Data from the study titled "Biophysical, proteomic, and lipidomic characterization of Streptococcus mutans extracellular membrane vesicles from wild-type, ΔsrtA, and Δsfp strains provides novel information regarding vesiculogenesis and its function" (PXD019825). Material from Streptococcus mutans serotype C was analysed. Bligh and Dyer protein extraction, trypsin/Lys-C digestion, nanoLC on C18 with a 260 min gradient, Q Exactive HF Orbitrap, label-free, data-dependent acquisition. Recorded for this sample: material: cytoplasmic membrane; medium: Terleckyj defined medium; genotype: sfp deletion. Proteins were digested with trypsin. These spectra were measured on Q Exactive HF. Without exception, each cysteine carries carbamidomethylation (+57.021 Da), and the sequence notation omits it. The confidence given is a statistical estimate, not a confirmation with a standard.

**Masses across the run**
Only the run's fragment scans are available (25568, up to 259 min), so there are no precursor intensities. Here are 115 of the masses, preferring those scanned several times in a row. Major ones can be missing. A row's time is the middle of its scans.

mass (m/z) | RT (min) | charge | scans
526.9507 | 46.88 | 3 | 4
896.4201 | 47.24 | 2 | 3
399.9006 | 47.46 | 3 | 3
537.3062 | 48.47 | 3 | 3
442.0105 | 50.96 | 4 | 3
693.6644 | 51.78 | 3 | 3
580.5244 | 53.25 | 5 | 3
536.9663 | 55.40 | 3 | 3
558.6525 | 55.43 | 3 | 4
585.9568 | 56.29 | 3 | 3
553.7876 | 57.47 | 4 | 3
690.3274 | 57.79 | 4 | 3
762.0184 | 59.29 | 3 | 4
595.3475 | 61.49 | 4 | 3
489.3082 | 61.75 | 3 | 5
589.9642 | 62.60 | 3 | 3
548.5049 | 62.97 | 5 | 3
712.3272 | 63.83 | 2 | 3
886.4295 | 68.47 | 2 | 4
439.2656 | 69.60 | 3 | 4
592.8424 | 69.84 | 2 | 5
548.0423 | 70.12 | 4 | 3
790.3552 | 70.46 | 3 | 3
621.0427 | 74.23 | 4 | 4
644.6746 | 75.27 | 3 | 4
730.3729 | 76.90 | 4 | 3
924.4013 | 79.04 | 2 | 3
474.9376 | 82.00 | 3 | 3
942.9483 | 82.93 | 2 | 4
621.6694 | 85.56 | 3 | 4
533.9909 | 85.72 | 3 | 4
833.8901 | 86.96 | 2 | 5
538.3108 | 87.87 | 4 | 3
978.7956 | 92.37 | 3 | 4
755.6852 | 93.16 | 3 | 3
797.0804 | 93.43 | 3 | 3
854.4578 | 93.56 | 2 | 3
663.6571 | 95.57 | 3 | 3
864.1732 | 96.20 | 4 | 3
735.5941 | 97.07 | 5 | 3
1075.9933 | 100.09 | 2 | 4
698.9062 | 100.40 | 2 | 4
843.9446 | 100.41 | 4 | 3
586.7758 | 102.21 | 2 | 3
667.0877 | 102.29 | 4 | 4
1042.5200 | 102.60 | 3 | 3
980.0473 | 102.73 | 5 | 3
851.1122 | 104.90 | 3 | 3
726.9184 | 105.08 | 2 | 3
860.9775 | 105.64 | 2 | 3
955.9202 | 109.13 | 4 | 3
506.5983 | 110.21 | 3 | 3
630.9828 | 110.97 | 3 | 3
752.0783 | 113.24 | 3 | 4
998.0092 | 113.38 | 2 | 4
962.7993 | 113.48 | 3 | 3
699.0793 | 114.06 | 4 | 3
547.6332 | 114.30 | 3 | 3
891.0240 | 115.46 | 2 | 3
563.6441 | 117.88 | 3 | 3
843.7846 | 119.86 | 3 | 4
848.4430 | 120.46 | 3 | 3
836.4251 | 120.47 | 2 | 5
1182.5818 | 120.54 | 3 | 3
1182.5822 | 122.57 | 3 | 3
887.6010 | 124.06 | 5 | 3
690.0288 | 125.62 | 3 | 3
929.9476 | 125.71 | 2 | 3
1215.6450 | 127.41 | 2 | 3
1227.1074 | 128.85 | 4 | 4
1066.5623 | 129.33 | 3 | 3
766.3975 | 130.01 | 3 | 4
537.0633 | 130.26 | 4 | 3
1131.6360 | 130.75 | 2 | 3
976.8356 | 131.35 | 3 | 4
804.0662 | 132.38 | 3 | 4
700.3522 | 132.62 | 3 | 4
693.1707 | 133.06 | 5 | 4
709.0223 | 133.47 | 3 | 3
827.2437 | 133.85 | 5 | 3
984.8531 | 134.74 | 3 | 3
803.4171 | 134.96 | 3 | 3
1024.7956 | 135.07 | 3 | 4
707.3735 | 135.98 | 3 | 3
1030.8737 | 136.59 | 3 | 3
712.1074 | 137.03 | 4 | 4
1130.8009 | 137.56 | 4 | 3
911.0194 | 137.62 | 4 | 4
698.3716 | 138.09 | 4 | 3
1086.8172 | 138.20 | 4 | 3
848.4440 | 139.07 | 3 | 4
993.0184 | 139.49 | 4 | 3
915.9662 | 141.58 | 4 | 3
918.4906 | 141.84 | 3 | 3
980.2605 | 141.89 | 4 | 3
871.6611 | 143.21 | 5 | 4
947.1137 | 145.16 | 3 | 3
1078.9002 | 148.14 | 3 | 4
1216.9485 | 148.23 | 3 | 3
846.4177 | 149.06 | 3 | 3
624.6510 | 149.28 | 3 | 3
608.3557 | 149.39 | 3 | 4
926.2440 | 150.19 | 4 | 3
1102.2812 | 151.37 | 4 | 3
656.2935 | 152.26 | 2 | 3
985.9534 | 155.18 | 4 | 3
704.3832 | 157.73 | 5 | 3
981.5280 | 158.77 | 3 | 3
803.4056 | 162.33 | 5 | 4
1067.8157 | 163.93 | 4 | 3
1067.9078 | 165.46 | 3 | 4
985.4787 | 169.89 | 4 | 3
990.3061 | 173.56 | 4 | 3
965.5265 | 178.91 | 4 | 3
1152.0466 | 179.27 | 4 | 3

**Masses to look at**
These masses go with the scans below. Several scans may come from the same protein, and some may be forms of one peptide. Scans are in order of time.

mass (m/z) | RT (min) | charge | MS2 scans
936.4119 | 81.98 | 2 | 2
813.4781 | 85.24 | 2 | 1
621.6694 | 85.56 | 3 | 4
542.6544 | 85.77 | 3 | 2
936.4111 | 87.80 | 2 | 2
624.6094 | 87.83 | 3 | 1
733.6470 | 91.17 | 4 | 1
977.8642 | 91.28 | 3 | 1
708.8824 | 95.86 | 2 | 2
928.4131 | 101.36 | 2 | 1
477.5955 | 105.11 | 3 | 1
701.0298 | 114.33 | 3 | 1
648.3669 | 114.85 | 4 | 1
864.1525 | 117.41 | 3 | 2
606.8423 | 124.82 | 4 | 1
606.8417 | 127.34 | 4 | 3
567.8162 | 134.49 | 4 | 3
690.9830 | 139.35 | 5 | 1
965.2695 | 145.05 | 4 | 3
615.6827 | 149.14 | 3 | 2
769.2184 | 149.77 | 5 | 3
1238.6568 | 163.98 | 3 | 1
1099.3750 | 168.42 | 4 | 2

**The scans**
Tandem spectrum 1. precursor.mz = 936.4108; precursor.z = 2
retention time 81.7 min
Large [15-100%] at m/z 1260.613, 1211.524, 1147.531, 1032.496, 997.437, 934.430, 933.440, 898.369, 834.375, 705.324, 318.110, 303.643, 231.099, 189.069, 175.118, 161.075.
Assignments: 175.118 [y1 +R]; 898.369 [y7]; 997.437 [y8 +V]; 1211.524 [y10 +DV]; 189.069 [b2 +GM]; 318.110 [b3 +E]; 705.324 [y6-CH4SO]; 834.375 [y7-CH4SO]; 933.440 [y8-CH4SO]; 1147.531 [y10-CH4SO]; 1260.613 [y11-CH4SO]; 161.075 [a2]; 231.099 [int ET]
Best match: GMETELDVVEGM[Oxidation]QFDR (0.90)
Protein: Chaperonin GroEL (groEL, Q8CWW6)

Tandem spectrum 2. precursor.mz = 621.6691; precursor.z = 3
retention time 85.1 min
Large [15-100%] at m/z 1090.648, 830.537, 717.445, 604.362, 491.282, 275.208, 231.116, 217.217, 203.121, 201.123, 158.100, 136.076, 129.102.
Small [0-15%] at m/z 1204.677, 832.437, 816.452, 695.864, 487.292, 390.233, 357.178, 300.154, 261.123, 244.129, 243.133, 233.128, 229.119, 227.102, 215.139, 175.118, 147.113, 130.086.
Assignments: 147.113 [y1 +K]; 275.208 [y2 +K]; 390.233 [y3 +D]; 491.282 [y4 +T]; 604.362 [y5 +I]; 717.445 [y6 +L]; 830.537 [y7 +L]; 1090.648 [y9 +PY]; 1204.677 [y10 +N]; 231.116 [b2 +MV]; 129.102 [y1-H2O]; 130.086 [y1-NH3]; 203.121 [a2]; 201.123 [int DL-CO]; 215.139 [int IT]; 229.119 [int DL]; 233.128 [int PY-CO]; 243.133 [int LE]; 244.129 [int DK]; 261.123 [int PY]; 300.154 [int ADL]; 357.178 [int LEN]; 487.292 [int PYLL]; 136.076 [imm. Y]
Best match: MVADLENPYLLITDKK (0.99)
Protein: Chaperonin GroEL (groEL, Q8CWW6)

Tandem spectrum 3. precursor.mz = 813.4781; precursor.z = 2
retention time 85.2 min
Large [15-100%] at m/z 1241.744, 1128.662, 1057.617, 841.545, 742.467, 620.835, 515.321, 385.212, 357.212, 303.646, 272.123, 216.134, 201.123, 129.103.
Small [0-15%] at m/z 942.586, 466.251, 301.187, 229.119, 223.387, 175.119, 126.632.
Assignments: 301.187 [y3 +GPK]; 515.321 [y5 +TL]; 742.467 [y7 +KV]; 841.545 [y8 +V]; 942.586 [y9 +T]; 1057.617 [y10 +D]; 1128.662 [y11 +A]; 1241.744 [y12 +L]; 272.123 [b3 +GVD]; 385.212 [b4 +I]; 129.103 [a2]; 357.212 [a4]; 201.123 [int TV]; 229.119 [int DI]
Best match: GVDILADTVKVTLGPK (0.99)
Protein: Chaperonin GroEL (groEL, Q8CWW6)

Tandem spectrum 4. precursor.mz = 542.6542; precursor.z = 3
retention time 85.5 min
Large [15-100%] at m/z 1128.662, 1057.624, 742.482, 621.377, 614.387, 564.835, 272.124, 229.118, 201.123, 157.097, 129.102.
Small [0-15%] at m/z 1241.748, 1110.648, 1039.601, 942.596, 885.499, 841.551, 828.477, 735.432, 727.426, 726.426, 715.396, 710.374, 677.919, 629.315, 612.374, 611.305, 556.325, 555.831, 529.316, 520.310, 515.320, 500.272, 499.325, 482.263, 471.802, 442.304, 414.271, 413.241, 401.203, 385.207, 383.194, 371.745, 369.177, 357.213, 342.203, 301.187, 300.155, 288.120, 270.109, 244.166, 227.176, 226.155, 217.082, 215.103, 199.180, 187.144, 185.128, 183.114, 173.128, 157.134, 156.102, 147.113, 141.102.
Same neutral mass as scan 3, in a different charge state and at about the same time. Shared peaks include that scan's y3, y5, y7, y8, y9, y10, y11 and y12.
Assignments: 147.113 [y1 +K]; 244.166 [y2 +P]; 301.187 [y3 +G]; 414.271 [y4 +L]; 515.320 [y5 +T]; 614.387 [y6 +V]; 742.482 [y7 +K]; 371.745 [y7++]; 841.551 [y8 +V]; 942.596 [y9 +T]; 471.802 [y9++]; 1057.624 [y10 +D]; 529.316 [y10++]; 1128.662 [y11 +A]; 564.835 [y11++]; 1241.748 [y12 +L]; 621.377 [y12++]; 677.919 [y13++ +I]; 735.432 [y14++ +D]; 157.097 [b2 +GV]; 272.124 [b3 +D]; 385.207 [b4 +I]; 556.325 [b11++]; 226.155 [y2-H2O]; 520.310 [y10-H2O++]; 1110.648 [y11-H2O]; 555.831 [y11-H2O++]; 612.374 [y12-H2O++]; 726.426 [y14-H2O++]; 129.102 [a2]; 357.213 [a4]; 157.134 [int LA-CO]; 173.128 [int TV-CO]; 183.114 [int TV-H2O]; 185.128 [int LA]; 199.180 [int IL-CO]; 201.123 [int TV]; 215.103 [int VD]; 217.082 [int DT]; 227.176 [int IL]; 229.118 [int DI]; 270.109 [int ADT-H2O]; 288.120 [int ADT]; 300.155 [int LAD]; 342.203 [int DIL]; 401.203 [int LADT]; 413.241 [int DILA]; 442.304 [int KVTL]
Best match: GVDILADTVKVTLGPK (0.99)
Protein: Chaperonin GroEL (groEL, Q8CWW6)

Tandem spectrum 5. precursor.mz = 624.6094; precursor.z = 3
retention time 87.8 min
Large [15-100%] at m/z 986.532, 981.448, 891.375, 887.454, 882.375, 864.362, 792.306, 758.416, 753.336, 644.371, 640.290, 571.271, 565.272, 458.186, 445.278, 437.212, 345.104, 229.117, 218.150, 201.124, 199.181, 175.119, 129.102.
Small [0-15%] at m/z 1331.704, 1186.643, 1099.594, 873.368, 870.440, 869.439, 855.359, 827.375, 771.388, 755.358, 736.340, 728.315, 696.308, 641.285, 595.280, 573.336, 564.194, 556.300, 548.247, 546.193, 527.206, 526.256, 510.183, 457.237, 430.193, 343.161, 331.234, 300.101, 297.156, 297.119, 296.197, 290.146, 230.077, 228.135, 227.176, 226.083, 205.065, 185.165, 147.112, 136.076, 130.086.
Assignments: 175.119 [y1 +R]; 290.146 [y2 +D]; 437.212 [y3 +F]; 565.272 [y4 +Q]; 696.308 [y5 +M]; 753.336 [y6 +G]; 882.375 [y7 +E]; 981.448 [y8 +V]; 205.065 [b2 +GM[Oxidation]]; 564.194 [b5 +ETE]; 792.306 [b7 +LD]; 891.375 [b8 +V]; 548.247 [y4-NH3]; 864.362 [y7-H2O]; 546.193 [b5-H2O]; 827.375 [b8-CH4SO]; 873.368 [b8-H2O]; 201.124 [int LD-CO]; 229.117 [int LD]
Best match: GM[Oxidation]ETELDVVEGMQFDR (0.99)
Protein: Chaperonin GroEL (groEL, Q8CWW6)
Likely co-fragmented peptide: IIDDNLSLVENAQNLAK (3+), giving 147.112 [y1]; 218.150 [y2]; 227.176 [b2]; 331.234 [y3]; 445.278 [y4]; 571.271 [b5]; 573.336 [y5]; 644.371 [y6]; 758.416 [y7]; 771.388 [b7]; 887.454 [y8]; 1186.643 [y11]

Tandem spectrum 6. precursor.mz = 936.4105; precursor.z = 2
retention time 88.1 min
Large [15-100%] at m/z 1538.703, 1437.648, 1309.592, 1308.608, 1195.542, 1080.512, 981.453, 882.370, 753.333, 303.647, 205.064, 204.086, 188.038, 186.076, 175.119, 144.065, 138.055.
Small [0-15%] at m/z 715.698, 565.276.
Same neutral mass as scan 5, in a different charge state and at about the same time. Shared peaks include scan 5's b2, y1, y4, y6, y7 and y8.
Assignments: 175.119 [y1 +R]; 565.276 [y4 +QFD]; 753.333 [y6 +GM]; 882.370 [y7 +E]; 981.453 [y8 +V]; 1080.512 [y9 +V]; 1195.542 [y10 +D]; 1308.608 [y11 +L]; 1437.648 [y12 +E]; 1538.703 [y13 +T]; 205.064 [b2 +GM[Oxidation]]
Best match: GM[Oxidation]ETELDVVEGMQFDR (0.99)
Protein: Chaperonin GroEL (groEL, Q8CWW6)

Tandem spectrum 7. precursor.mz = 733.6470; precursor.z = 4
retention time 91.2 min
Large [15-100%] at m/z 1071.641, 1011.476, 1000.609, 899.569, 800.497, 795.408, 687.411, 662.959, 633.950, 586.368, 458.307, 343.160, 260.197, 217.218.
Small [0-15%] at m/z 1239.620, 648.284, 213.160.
Assignments: 458.307 [y4]; 586.368 [y5 +Q]; 687.411 [y6 +T]; 800.497 [y7 +L]; 899.569 [y8 +V]; 1000.609 [y9 +T]; 1071.641 [y10 +A]; 213.160 [b2 +LV]; 343.160 [int NDI]
Best match: LVSEVASKTNDIAGDGTTTATVLTQAIVR (0.90)
Protein: Chaperonin GroEL (groEL, Q8CWW6)

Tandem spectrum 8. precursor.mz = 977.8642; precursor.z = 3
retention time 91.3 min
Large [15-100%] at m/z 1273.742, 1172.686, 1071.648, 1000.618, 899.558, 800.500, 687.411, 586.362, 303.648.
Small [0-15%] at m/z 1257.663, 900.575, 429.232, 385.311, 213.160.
The same neutral mass as scan 7, in a different charge state and at about the same time. Recurring here: that scan's b2, y5, y6, y7, y8, y9 and y10.
Assignments: 586.362 [y5]; 687.411 [y6 +T]; 800.500 [y7 +L]; 899.558 [y8 +V]; 1000.618 [y9 +T]; 1071.648 [y10 +A]; 1172.686 [y11 +T]; 1273.742 [y12 +T]; 213.160 [b2 +LV]; 429.232 [b4 +SE]; 1257.663 [b12]
Best match: LVSEVASKTNDIAGDGTTTATVLTQAIVR (0.90)
Protein: Chaperonin GroEL (groEL, Q8CWW6)

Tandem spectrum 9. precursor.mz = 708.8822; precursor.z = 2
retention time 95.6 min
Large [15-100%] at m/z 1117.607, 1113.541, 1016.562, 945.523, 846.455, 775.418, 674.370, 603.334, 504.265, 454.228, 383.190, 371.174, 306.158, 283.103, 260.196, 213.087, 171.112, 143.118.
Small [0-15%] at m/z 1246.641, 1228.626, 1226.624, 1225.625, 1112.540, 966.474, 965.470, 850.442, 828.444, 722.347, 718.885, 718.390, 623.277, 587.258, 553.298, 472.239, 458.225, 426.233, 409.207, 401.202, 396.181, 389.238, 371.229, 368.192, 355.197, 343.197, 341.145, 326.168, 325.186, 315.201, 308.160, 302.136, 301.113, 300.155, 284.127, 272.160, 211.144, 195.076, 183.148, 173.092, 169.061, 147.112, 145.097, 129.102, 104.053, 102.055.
Assignments: 147.112 [y1 +K]; 260.196 [y2 +L]; 389.238 [y3 +E]; 504.265 [y4 +D]; 603.334 [y5 +V]; 674.370 [y6 +A]; 775.418 [y7 +T]; 846.455 [y8 +A]; 945.523 [y9 +V]; 1016.562 [y10 +A]; 1117.607 [y11 +T]; 1246.641 [y12 +E]; 171.112 [b2 +GI]; 300.155 [b3 +E]; 401.202 [b4 +T]; 472.239 [b5 +A]; 129.102 [y1-H2O]; 371.229 [y3-H2O]; 828.444 [y8-H2O]; 383.190 [b4-H2O]; 454.228 [b5-H2O]; 553.298 [b6-H2O]; 143.118 [a2]; 272.160 [a3]; 145.097 [int TA-CO]; 173.092 [int TA]; 302.136 [int ETA]; 343.197 [int TAVA]; 102.055 [imm. E]
Best match: GIETAVATAVDELK (0.99)
Protein: Chaperonin GroEL (groEL, Q8CWW6)

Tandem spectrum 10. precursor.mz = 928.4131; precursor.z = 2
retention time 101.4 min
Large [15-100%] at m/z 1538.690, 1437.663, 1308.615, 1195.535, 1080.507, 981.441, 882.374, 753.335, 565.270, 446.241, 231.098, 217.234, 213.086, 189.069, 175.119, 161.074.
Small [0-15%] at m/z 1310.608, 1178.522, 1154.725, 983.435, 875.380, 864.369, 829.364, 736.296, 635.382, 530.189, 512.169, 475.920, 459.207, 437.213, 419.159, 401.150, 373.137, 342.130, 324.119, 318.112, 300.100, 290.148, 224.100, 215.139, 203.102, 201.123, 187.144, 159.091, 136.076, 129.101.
Relative to scan 5, the neutral mass is about 15.99 Da lighter. Shared peaks include that scan's y1, y2, y3, y4, y6, y7 and y8. Moved by the same mass: scan 5's b2 to 189.069, b8 to 875.380.
Assignments: 175.119 [y1 +R]; 290.148 [y2 +D]; 437.213 [y3 +F]; 565.270 [y4 +Q]; 753.335 [y6 +GM]; 882.374 [y7 +E]; 981.441 [y8 +V]; 1080.507 [y9 +V]; 1195.535 [y10 +D]; 1308.615 [y11 +L]; 1437.663 [y12 +E]; 1538.690 [y13 +T]; 189.069 [b2 +GM]; 318.112 [b3 +E]; 419.159 [b4 +T]; 875.380 [b8]; 736.296 [y6-NH3]; 864.369 [y7-H2O]; 1178.522 [y10-NH3]; 300.100 [b3-H2O]; 401.150 [b4-H2O]; 530.189 [b5-H2O]; 161.074 [a2]; 203.102 [int ET-CO]; 213.086 [int ET-H2O]; 231.098 [int ET]; 459.207 [int TELD]
Best match: GMETELDVVEGMQFDR (0.99)
Protein: Chaperonin GroEL (groEL, Q8CWW6)

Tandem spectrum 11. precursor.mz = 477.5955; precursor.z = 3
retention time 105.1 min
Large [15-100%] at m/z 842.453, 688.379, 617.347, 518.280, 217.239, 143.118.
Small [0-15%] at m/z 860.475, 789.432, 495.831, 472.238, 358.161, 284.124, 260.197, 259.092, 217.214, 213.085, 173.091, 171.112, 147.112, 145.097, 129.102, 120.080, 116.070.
Assignments: -
Best match: no reliable match

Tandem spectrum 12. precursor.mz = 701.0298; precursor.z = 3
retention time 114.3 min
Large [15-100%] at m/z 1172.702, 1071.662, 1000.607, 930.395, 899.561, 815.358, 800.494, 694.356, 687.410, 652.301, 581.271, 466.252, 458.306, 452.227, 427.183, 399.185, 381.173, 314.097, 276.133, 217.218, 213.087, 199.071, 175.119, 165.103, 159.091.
Relative to scan 7, this peptide measures about 830.49 Da lighter. Shared peaks include that scan's y4, y6, y7, y8, y9 and y10.
Assignments: 175.119 [y1 +R]; 458.306 [y4 +AIV]; 687.410 [y6 +TQ]; 800.494 [y7 +L]; 899.561 [y8 +V]; 1000.607 [y9 +T]; 1071.662 [y10 +A]; 1172.702 [y11 +T]; 199.071 [b2 +TN[Ammonia-loss]]; 314.097 [b3 +D]; 427.183 [b4 +I]; 399.185 [a4]
Best match: TN[Ammonia-loss]DIAGDGTTTATVLTQAIVR (0.75)
Protein: Chaperonin GroEL (groEL, Q8CWW6), if the peptide is right

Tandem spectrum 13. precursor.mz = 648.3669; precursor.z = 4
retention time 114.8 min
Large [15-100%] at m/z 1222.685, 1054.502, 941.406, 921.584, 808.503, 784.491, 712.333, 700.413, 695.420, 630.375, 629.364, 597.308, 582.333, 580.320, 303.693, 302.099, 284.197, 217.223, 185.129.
Assignments: 784.491 [y7]; 582.333 [b5]; 695.420 [b6 +L]; 808.503 [b7 +I]; 921.584 [b8 +I]; 1222.685 [b11 +ADD]; 185.129 [int IA]; 302.099 [int ADD]
Best match: TNRPLLIIADDVDGEALPTLVLNK (0.90)
Protein: Chaperonin GroEL (groEL, Q8CWW6)

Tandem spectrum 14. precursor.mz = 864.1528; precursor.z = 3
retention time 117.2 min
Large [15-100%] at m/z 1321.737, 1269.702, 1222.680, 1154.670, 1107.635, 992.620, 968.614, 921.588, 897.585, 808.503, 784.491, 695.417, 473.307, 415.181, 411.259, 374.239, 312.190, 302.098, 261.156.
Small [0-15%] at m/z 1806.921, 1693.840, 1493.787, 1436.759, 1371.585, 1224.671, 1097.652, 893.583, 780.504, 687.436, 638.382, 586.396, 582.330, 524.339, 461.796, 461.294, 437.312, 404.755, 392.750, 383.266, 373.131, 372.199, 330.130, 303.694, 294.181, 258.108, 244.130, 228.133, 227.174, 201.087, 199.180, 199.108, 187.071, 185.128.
Same neutral mass as scan 13, at another charge, but 2 min later. The peaks in common include scan 13's b5, b6, b7, b8, b11 and y7.
Assignments: 261.156 [y2 +NK]; 374.239 [y3 +L]; 473.307 [y4 +V]; 586.396 [y5 +L]; 687.436 [y6 +T]; 784.491 [y7 +P]; 392.750 [y7++]; 897.585 [y8 +L]; 968.614 [y9 +A]; 1097.652 [y10 +E]; 1154.670 [y11 +G]; 1269.702 [y12 +D]; 372.199 [b3 +TNR]; 582.330 [b5 +PL]; 695.417 [b6 +L]; 808.503 [b7 +I]; 404.755 [b7++]; 921.588 [b8 +I]; 461.294 [b8++]; 992.620 [b9 +A]; 1107.635 [b10 +D]; 1222.680 [b11 +D]; 1321.737 [b12 +V]; 1436.759 [b13 +D]; 1493.787 [b14 +G]; 244.130 [y2-NH3]; 780.504 [a7]; 185.128 [int IA]; 187.071 [int AD]; 199.108 [int PT]; 199.180 [int LL-CO]; 201.087 [int EA]; 227.174 [int LL]; 228.133 [int LN]; 258.108 [int GEA]; 294.181 [int LPT-H2O]; 302.098 [int ADD]; 312.190 [int LPT]; 330.130 [int DDV]; 411.259 [int PTLV]; 415.181 [int IADD]; 437.312 [int PLLI]; 638.382 [int PTLVLN]
Best match: TNRPLLIIADDVDGEALPTLVLNK (0.99)
Protein: Chaperonin GroEL (groEL, Q8CWW6)

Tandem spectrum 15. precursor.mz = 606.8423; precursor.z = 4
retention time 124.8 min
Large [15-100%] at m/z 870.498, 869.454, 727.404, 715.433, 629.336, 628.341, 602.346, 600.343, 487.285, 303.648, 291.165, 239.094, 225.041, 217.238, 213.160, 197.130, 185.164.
Assignments: 291.165 [y3 +SGK]; 487.285 [y5 +PV]; 870.498 [y9]; 628.341 [b6]; 727.404 [b7 +V]; 600.343 [a6]
Best match: RGIETAVATAVDELKAIAQPVSGK (0.60)
Protein: Chaperonin GroEL (groEL, Q8CWW6), if the peptide is right

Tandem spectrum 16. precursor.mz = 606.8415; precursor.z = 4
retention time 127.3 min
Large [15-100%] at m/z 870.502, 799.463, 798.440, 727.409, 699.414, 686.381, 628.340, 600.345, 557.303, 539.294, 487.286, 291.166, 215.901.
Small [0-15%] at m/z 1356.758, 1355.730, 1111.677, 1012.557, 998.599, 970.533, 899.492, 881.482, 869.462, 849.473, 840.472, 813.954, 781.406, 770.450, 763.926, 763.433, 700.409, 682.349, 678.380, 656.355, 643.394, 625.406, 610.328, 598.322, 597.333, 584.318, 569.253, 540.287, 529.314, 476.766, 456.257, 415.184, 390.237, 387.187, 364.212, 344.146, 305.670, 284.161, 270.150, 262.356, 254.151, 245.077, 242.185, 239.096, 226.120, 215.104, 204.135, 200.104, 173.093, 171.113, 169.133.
Assignments: 204.135 [y2 +GK]; 291.166 [y3 +S]; 390.237 [y4 +V]; 487.286 [y5 +P]; 686.381 [y7 +AQ]; 799.463 [y8 +I]; 870.502 [y9 +A]; 998.599 [y10 +K]; 1111.677 [y11 +L]; 678.380 [y13++ +DE]; 763.433 [y15++ +AV]; 813.954 [y16++ +T]; 849.473 [y17++ +A]; 456.257 [b4]; 557.303 [b5 +T]; 628.340 [b6 +A]; 727.409 [b7 +V]; 364.212 [b7++]; 798.440 [b8 +A]; 899.492 [b9 +T]; 970.533 [b10 +A]; 597.333 [y6-H2O]; 598.322 [y6-NH3]; 840.472 [y17-H2O++]; 539.294 [b5-H2O]; 270.150 [b5-H2O++]; 610.328 [b6-H2O]; 305.670 [b6-H2O++]; 881.482 [b9-H2O]; 476.766 [b10-H2O++]; 600.345 [a6]; 699.414 [a7]; 770.450 [a8]; 171.113 [int GI]; 173.093 [int TA]; 200.104 [int AQ]; 215.104 [int VD]; 226.120 [int QP]; 242.185 [int LK]; 245.077 [int DE]; 284.161 [int PVS]; 344.146 [int VDE]; 387.187 [int TAVD]; 415.184 [int AVDE]
Best match: RGIETAVATAVDELKAIAQPVSGK (0.99)
Protein: Chaperonin GroEL (groEL, Q8CWW6)

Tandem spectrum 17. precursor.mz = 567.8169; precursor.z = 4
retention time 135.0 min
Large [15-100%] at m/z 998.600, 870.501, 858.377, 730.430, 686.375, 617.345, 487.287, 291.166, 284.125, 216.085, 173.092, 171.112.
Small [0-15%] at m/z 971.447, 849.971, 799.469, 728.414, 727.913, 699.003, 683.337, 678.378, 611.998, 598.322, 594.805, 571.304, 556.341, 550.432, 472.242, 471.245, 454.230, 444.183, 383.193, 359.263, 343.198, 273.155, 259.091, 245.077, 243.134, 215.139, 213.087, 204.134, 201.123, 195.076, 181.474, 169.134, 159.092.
Against scan 16, the neutral mass is about 156.10 Da lighter. The peaks in common include that scan's y2, y3, y5, y7, y8, y9, y10 and y13++. Shifted by that mass: scan 16's b6 to 472.242 (b5 here), b7 to 571.304 (b6 here).
Assignments: 204.134 [y2 +GK]; 291.166 [y3 +S]; 487.287 [y5 +PV]; 686.375 [y7 +AQ]; 799.469 [y8 +I]; 870.501 [y9 +A]; 998.600 [y10 +K]; 556.341 [y11++ +L]; 678.378 [y13++ +DE]; 727.913 [y14++ +V]; 171.112 [b2 +GI]; 472.242 [b5 +ETA]; 571.304 [b6 +V]; 273.155 [y3-H2O]; 598.322 [y6-NH3]; 383.193 [b4-H2O]; 454.230 [b5-H2O]; 173.092 [int TA]; 215.139 [int IE-CO]; 243.134 [int IE]; 245.077 [int DE]; 343.198 [int TAVA]; 728.414 [y14++ isotope]
Best match: GIETAVATAVDELKAIAQPVSGK (0.99)
Protein: Chaperonin GroEL (groEL, Q8CWW6)

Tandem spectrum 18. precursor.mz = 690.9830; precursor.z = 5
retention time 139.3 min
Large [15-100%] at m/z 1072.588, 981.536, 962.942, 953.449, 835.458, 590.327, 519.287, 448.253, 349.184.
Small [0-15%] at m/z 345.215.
Assignments: 349.184 [y3 +SSR]; 448.253 [y4 +V]; 519.287 [y5 +A]; 590.327 [y6 +A]
Best match: GIETAVATAVDELKAIAQPVSGKEAIAQVAAVSSR (0.60)
Protein: Chaperonin GroEL (groEL, Q8CWW6), if the peptide is right

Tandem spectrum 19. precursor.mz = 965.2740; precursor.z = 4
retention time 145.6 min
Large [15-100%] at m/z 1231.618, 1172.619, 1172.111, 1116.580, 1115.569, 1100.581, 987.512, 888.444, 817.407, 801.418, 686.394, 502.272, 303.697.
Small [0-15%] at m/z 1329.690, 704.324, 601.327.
Assignments: 502.272 [y5]; 686.394 [y7 +AL]; 801.418 [y8 +D]; 1116.580 [y11 +TTI]; 1231.618 [y12 +D]; 1115.569 [y21++]; 1172.111 [y22++ +I]; 704.324 [b6]; 817.407 [b7 +I]; 888.444 [b8 +A]; 987.512 [b9 +V]; 1100.581 [b10 +L]; 601.327 [b11++ +T]
Best match: KAM[Oxidation]LEDIAVLTGGTVITEDLGLELKDTTIDALGQAAR (0.90)
Protein: Chaperonin GroEL (groEL, Q8CWW6)

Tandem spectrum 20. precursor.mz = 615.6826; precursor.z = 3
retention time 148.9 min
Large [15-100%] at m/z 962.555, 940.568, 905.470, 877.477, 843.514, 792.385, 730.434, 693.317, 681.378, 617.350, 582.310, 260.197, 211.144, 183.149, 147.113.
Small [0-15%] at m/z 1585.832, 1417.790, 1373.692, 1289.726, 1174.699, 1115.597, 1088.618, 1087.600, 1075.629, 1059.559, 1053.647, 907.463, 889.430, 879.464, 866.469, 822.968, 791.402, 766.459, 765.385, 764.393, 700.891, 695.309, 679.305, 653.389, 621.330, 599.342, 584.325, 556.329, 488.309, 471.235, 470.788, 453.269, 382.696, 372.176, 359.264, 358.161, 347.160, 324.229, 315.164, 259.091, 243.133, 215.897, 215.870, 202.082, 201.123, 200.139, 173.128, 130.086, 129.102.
Assignments: 147.113 [y1 +K]; 260.197 [y2 +L]; 359.264 [y3 +V]; 488.309 [y4 +E]; 617.350 [y5 +E]; 730.434 [y6 +L]; 843.514 [y7 +L]; 940.568 [y8 +P]; 470.788 [y8++]; 1053.647 [y9 +L]; 1289.726 [y11 +D[Cation:Na]V]; 1417.790 [y12 +Q]; 822.968 [y14++ +NI]; 866.469 [y15++ +S]; 201.123 [b2 +IS]; 315.164 [b3 +N]; 693.317 [b6 +IQD[Cation:Na]]; 792.385 [b7 +V]; 905.470 [b8 +L]; 1115.597 [b10 +PL]; 1585.832 [b14]; 129.102 [y1-H2O]; 130.086 [y1-NH3]; 599.342 [y5-H2O]; 700.891 [y12-NH3++]; 173.128 [a2]; 764.393 [a7]; 877.477 [a8]; 183.149 [int LP-CO]; 202.082 [int SN]; 211.144 [int LP]; 243.133 [int LE]; 259.091 [int EE]; 324.229 [int LPL]; 358.161 [int EEV]; 372.176 [int LEE]; 453.269 [int PLLE]; 582.310 [int PLLEE]; 681.378 [int PLLEEV]
Best match: ISNIQDVLPLLEEVLK with a sodium ion in place of a proton (+21.982 Da); the site is not settled (0.90)
Protein: Chaperonin GroEL (groEL, Q8CWW6)

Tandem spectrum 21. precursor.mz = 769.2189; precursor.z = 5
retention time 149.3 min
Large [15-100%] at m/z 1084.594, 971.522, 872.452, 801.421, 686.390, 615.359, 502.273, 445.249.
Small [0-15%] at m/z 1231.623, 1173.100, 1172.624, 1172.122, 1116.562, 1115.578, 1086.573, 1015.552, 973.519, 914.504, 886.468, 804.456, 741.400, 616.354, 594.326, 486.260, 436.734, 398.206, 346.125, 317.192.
Against scan 19, this peptide measures about 16.01 Da lighter. Shared peaks include scan 19's y5, y7, y12, y21++ and y22++. Shifted by that mass: that scan's b8 to 872.452, b9 to 971.522, b10 to 1084.594.
Assignments: 317.192 [y3 +AAR]; 445.249 [y4 +Q]; 502.273 [y5 +G]; 615.359 [y6 +L]; 686.390 [y7 +A]; 914.504 [y9 +ID]; 1015.552 [y10 +T]; 1231.623 [y12 +DT]; 886.468 [y17++]; 1115.578 [y21++]; 1172.122 [y22++ +I]; 801.421 [b7]; 872.452 [b8 +A]; 436.734 [b8++]; 971.522 [b9 +V]; 486.260 [b9++]; 1084.594 [b10 +L]; 741.400 [b15-H2O++]; 346.125 [int TED]; 1172.624 [y22++ isotope]
Best match: KAMLEDIAVLTGGTVITEDLGLELKDTTIDALGQAAR (0.90)
Protein: Chaperonin GroEL (groEL, Q8CWW6)

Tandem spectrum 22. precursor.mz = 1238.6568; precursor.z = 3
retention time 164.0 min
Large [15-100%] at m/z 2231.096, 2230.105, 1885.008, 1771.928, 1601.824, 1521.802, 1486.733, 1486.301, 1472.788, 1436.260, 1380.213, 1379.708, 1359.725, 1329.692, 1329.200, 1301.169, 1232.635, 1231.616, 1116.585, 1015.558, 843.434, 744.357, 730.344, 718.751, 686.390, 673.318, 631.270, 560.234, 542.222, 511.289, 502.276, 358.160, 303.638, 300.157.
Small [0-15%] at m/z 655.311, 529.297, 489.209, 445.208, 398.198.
Compared with scan 21, this peptide measures about 128.11 Da lighter. Shared peaks include that scan's y5, y7, y10 and y12. Shifted by that mass: scan 21's b7 to 673.318 (b6 here), b8 to 744.357 (b7 here).
Assignments: 502.276 [y5]; 686.390 [y7 +AL]; 1015.558 [y10 +TID]; 1116.585 [y11 +T]; 1231.616 [y12 +D]; 1359.725 [y13 +K]; 1472.788 [y14 +L]; 1601.824 [y15 +E]; 1771.928 [y17 +GL]; 1885.008 [y18 +L]; 2230.105 [y21 +TED]; 1329.200 [y26++]; 1379.708 [y27++ +T]; 1436.260 [y28++ +L]; 445.208 [b4]; 560.234 [b5 +D]; 673.318 [b6 +I]; 744.357 [b7 +A]; 843.434 [b8 +V]; 542.222 [b5-H2O]; 655.311 [b6-H2O]; 1232.635 [precursor-H2O+++]; 358.160 [int LED]; 1329.692 [y26++ isotope]; 1380.213 [y27++ isotope]; 2231.096 [y21 isotope]
Best match: AMLEDIAVLTGGTVITEDLGLELKDTTIDALGQAAR (0.90)
Protein: Chaperonin GroEL (groEL, Q8CWW6)

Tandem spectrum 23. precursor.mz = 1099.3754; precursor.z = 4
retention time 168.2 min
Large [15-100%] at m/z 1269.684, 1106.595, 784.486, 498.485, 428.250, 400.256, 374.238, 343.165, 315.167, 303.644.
Compared with scan 14, this peptide measures about 1804.04 Da heavier. The peaks in common include scan 14's y3, y7 and y12.
Assignments: 374.238 [y3 +LNK]; 784.486 [y7]; 1269.684 [y12]; 315.167 [b3 +ISN]; 428.250 [b4 +I]; 400.256 [a4]
Best match: ISNIQDVLPLLEEVLKTNRPLLIIADDVDGEALPTLVLNK (0.60)
Protein: Chaperonin GroEL (groEL, Q8CWW6), if the peptide is right

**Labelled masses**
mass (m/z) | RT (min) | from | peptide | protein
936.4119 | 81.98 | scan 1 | GMETELDVVEGM[Oxidation]QFDR | groEL
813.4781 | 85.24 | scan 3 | GVDILADTVKVTLGPK | groEL
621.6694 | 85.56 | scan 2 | MVADLENPYLLITDKK | groEL
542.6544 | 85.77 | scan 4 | GVDILADTVKVTLGPK | groEL
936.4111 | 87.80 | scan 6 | GM[Oxidation]ETELDVVEGMQFDR | groEL
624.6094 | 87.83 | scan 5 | GM[Oxidation]ETELDVVEGMQFDR | groEL
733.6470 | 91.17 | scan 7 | LVSEVASKTNDIAGDGTTTATVLTQAIVR | groEL
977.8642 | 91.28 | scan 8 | LVSEVASKTNDIAGDGTTTATVLTQAIVR | groEL
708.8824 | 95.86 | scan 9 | GIETAVATAVDELK | groEL
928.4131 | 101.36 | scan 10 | GMETELDVVEGMQFDR | groEL
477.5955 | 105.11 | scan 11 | no label | -
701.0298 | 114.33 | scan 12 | TN[Ammonia-loss]DIAGDGTTTATVLTQAIVR (uncertain) | groEL, if the peptide is right
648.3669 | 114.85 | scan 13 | TNRPLLIIADDVDGEALPTLVLNK | groEL
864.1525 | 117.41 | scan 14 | TNRPLLIIADDVDGEALPTLVLNK | groEL
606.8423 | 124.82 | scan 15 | RGIETAVATAVDELKAIAQPVSGK (uncertain) | groEL, if the peptide is right
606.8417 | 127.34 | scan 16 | RGIETAVATAVDELKAIAQPVSGK | groEL
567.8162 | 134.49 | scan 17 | GIETAVATAVDELKAIAQPVSGK | groEL
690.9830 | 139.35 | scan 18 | GIETAVATAVDELKAIAQPVSGKEAIAQVAAVSSR (uncertain) | groEL, if the peptide is right
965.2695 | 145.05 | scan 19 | KAM[Oxidation]LEDIAVLTGGTVITEDLGLELKDTTIDALGQAAR | groEL
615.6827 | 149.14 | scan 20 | ISNIQDVLPLLEEVLK and a sodium ion in place of a proton (+21.982 Da), position not fixed by the fragments | groEL
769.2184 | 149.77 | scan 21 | KAMLEDIAVLTGGTVITEDLGLELKDTTIDALGQAAR | groEL
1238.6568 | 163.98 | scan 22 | AMLEDIAVLTGGTVITEDLGLELKDTTIDALGQAAR | groEL
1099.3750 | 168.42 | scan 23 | ISNIQDVLPLLEEVLKTNRPLLIIADDVDGEALPTLVLNK (uncertain) | groEL, if the peptide is right

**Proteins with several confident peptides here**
- Scans 1, 2, 3, 4, 5, 6, 7, 8, 9, 10, 13, 14, 16, 17, 19, 20, 21 and 22: 11 peptides of Chaperonin GroEL (groEL, Q8CWW6). These scans cover residues 18-33, 72-100, 117-140, 180-195, 209-264 and 284-320 of its 542 residues. Scans 12, 15, 18 and 23 may belong here too.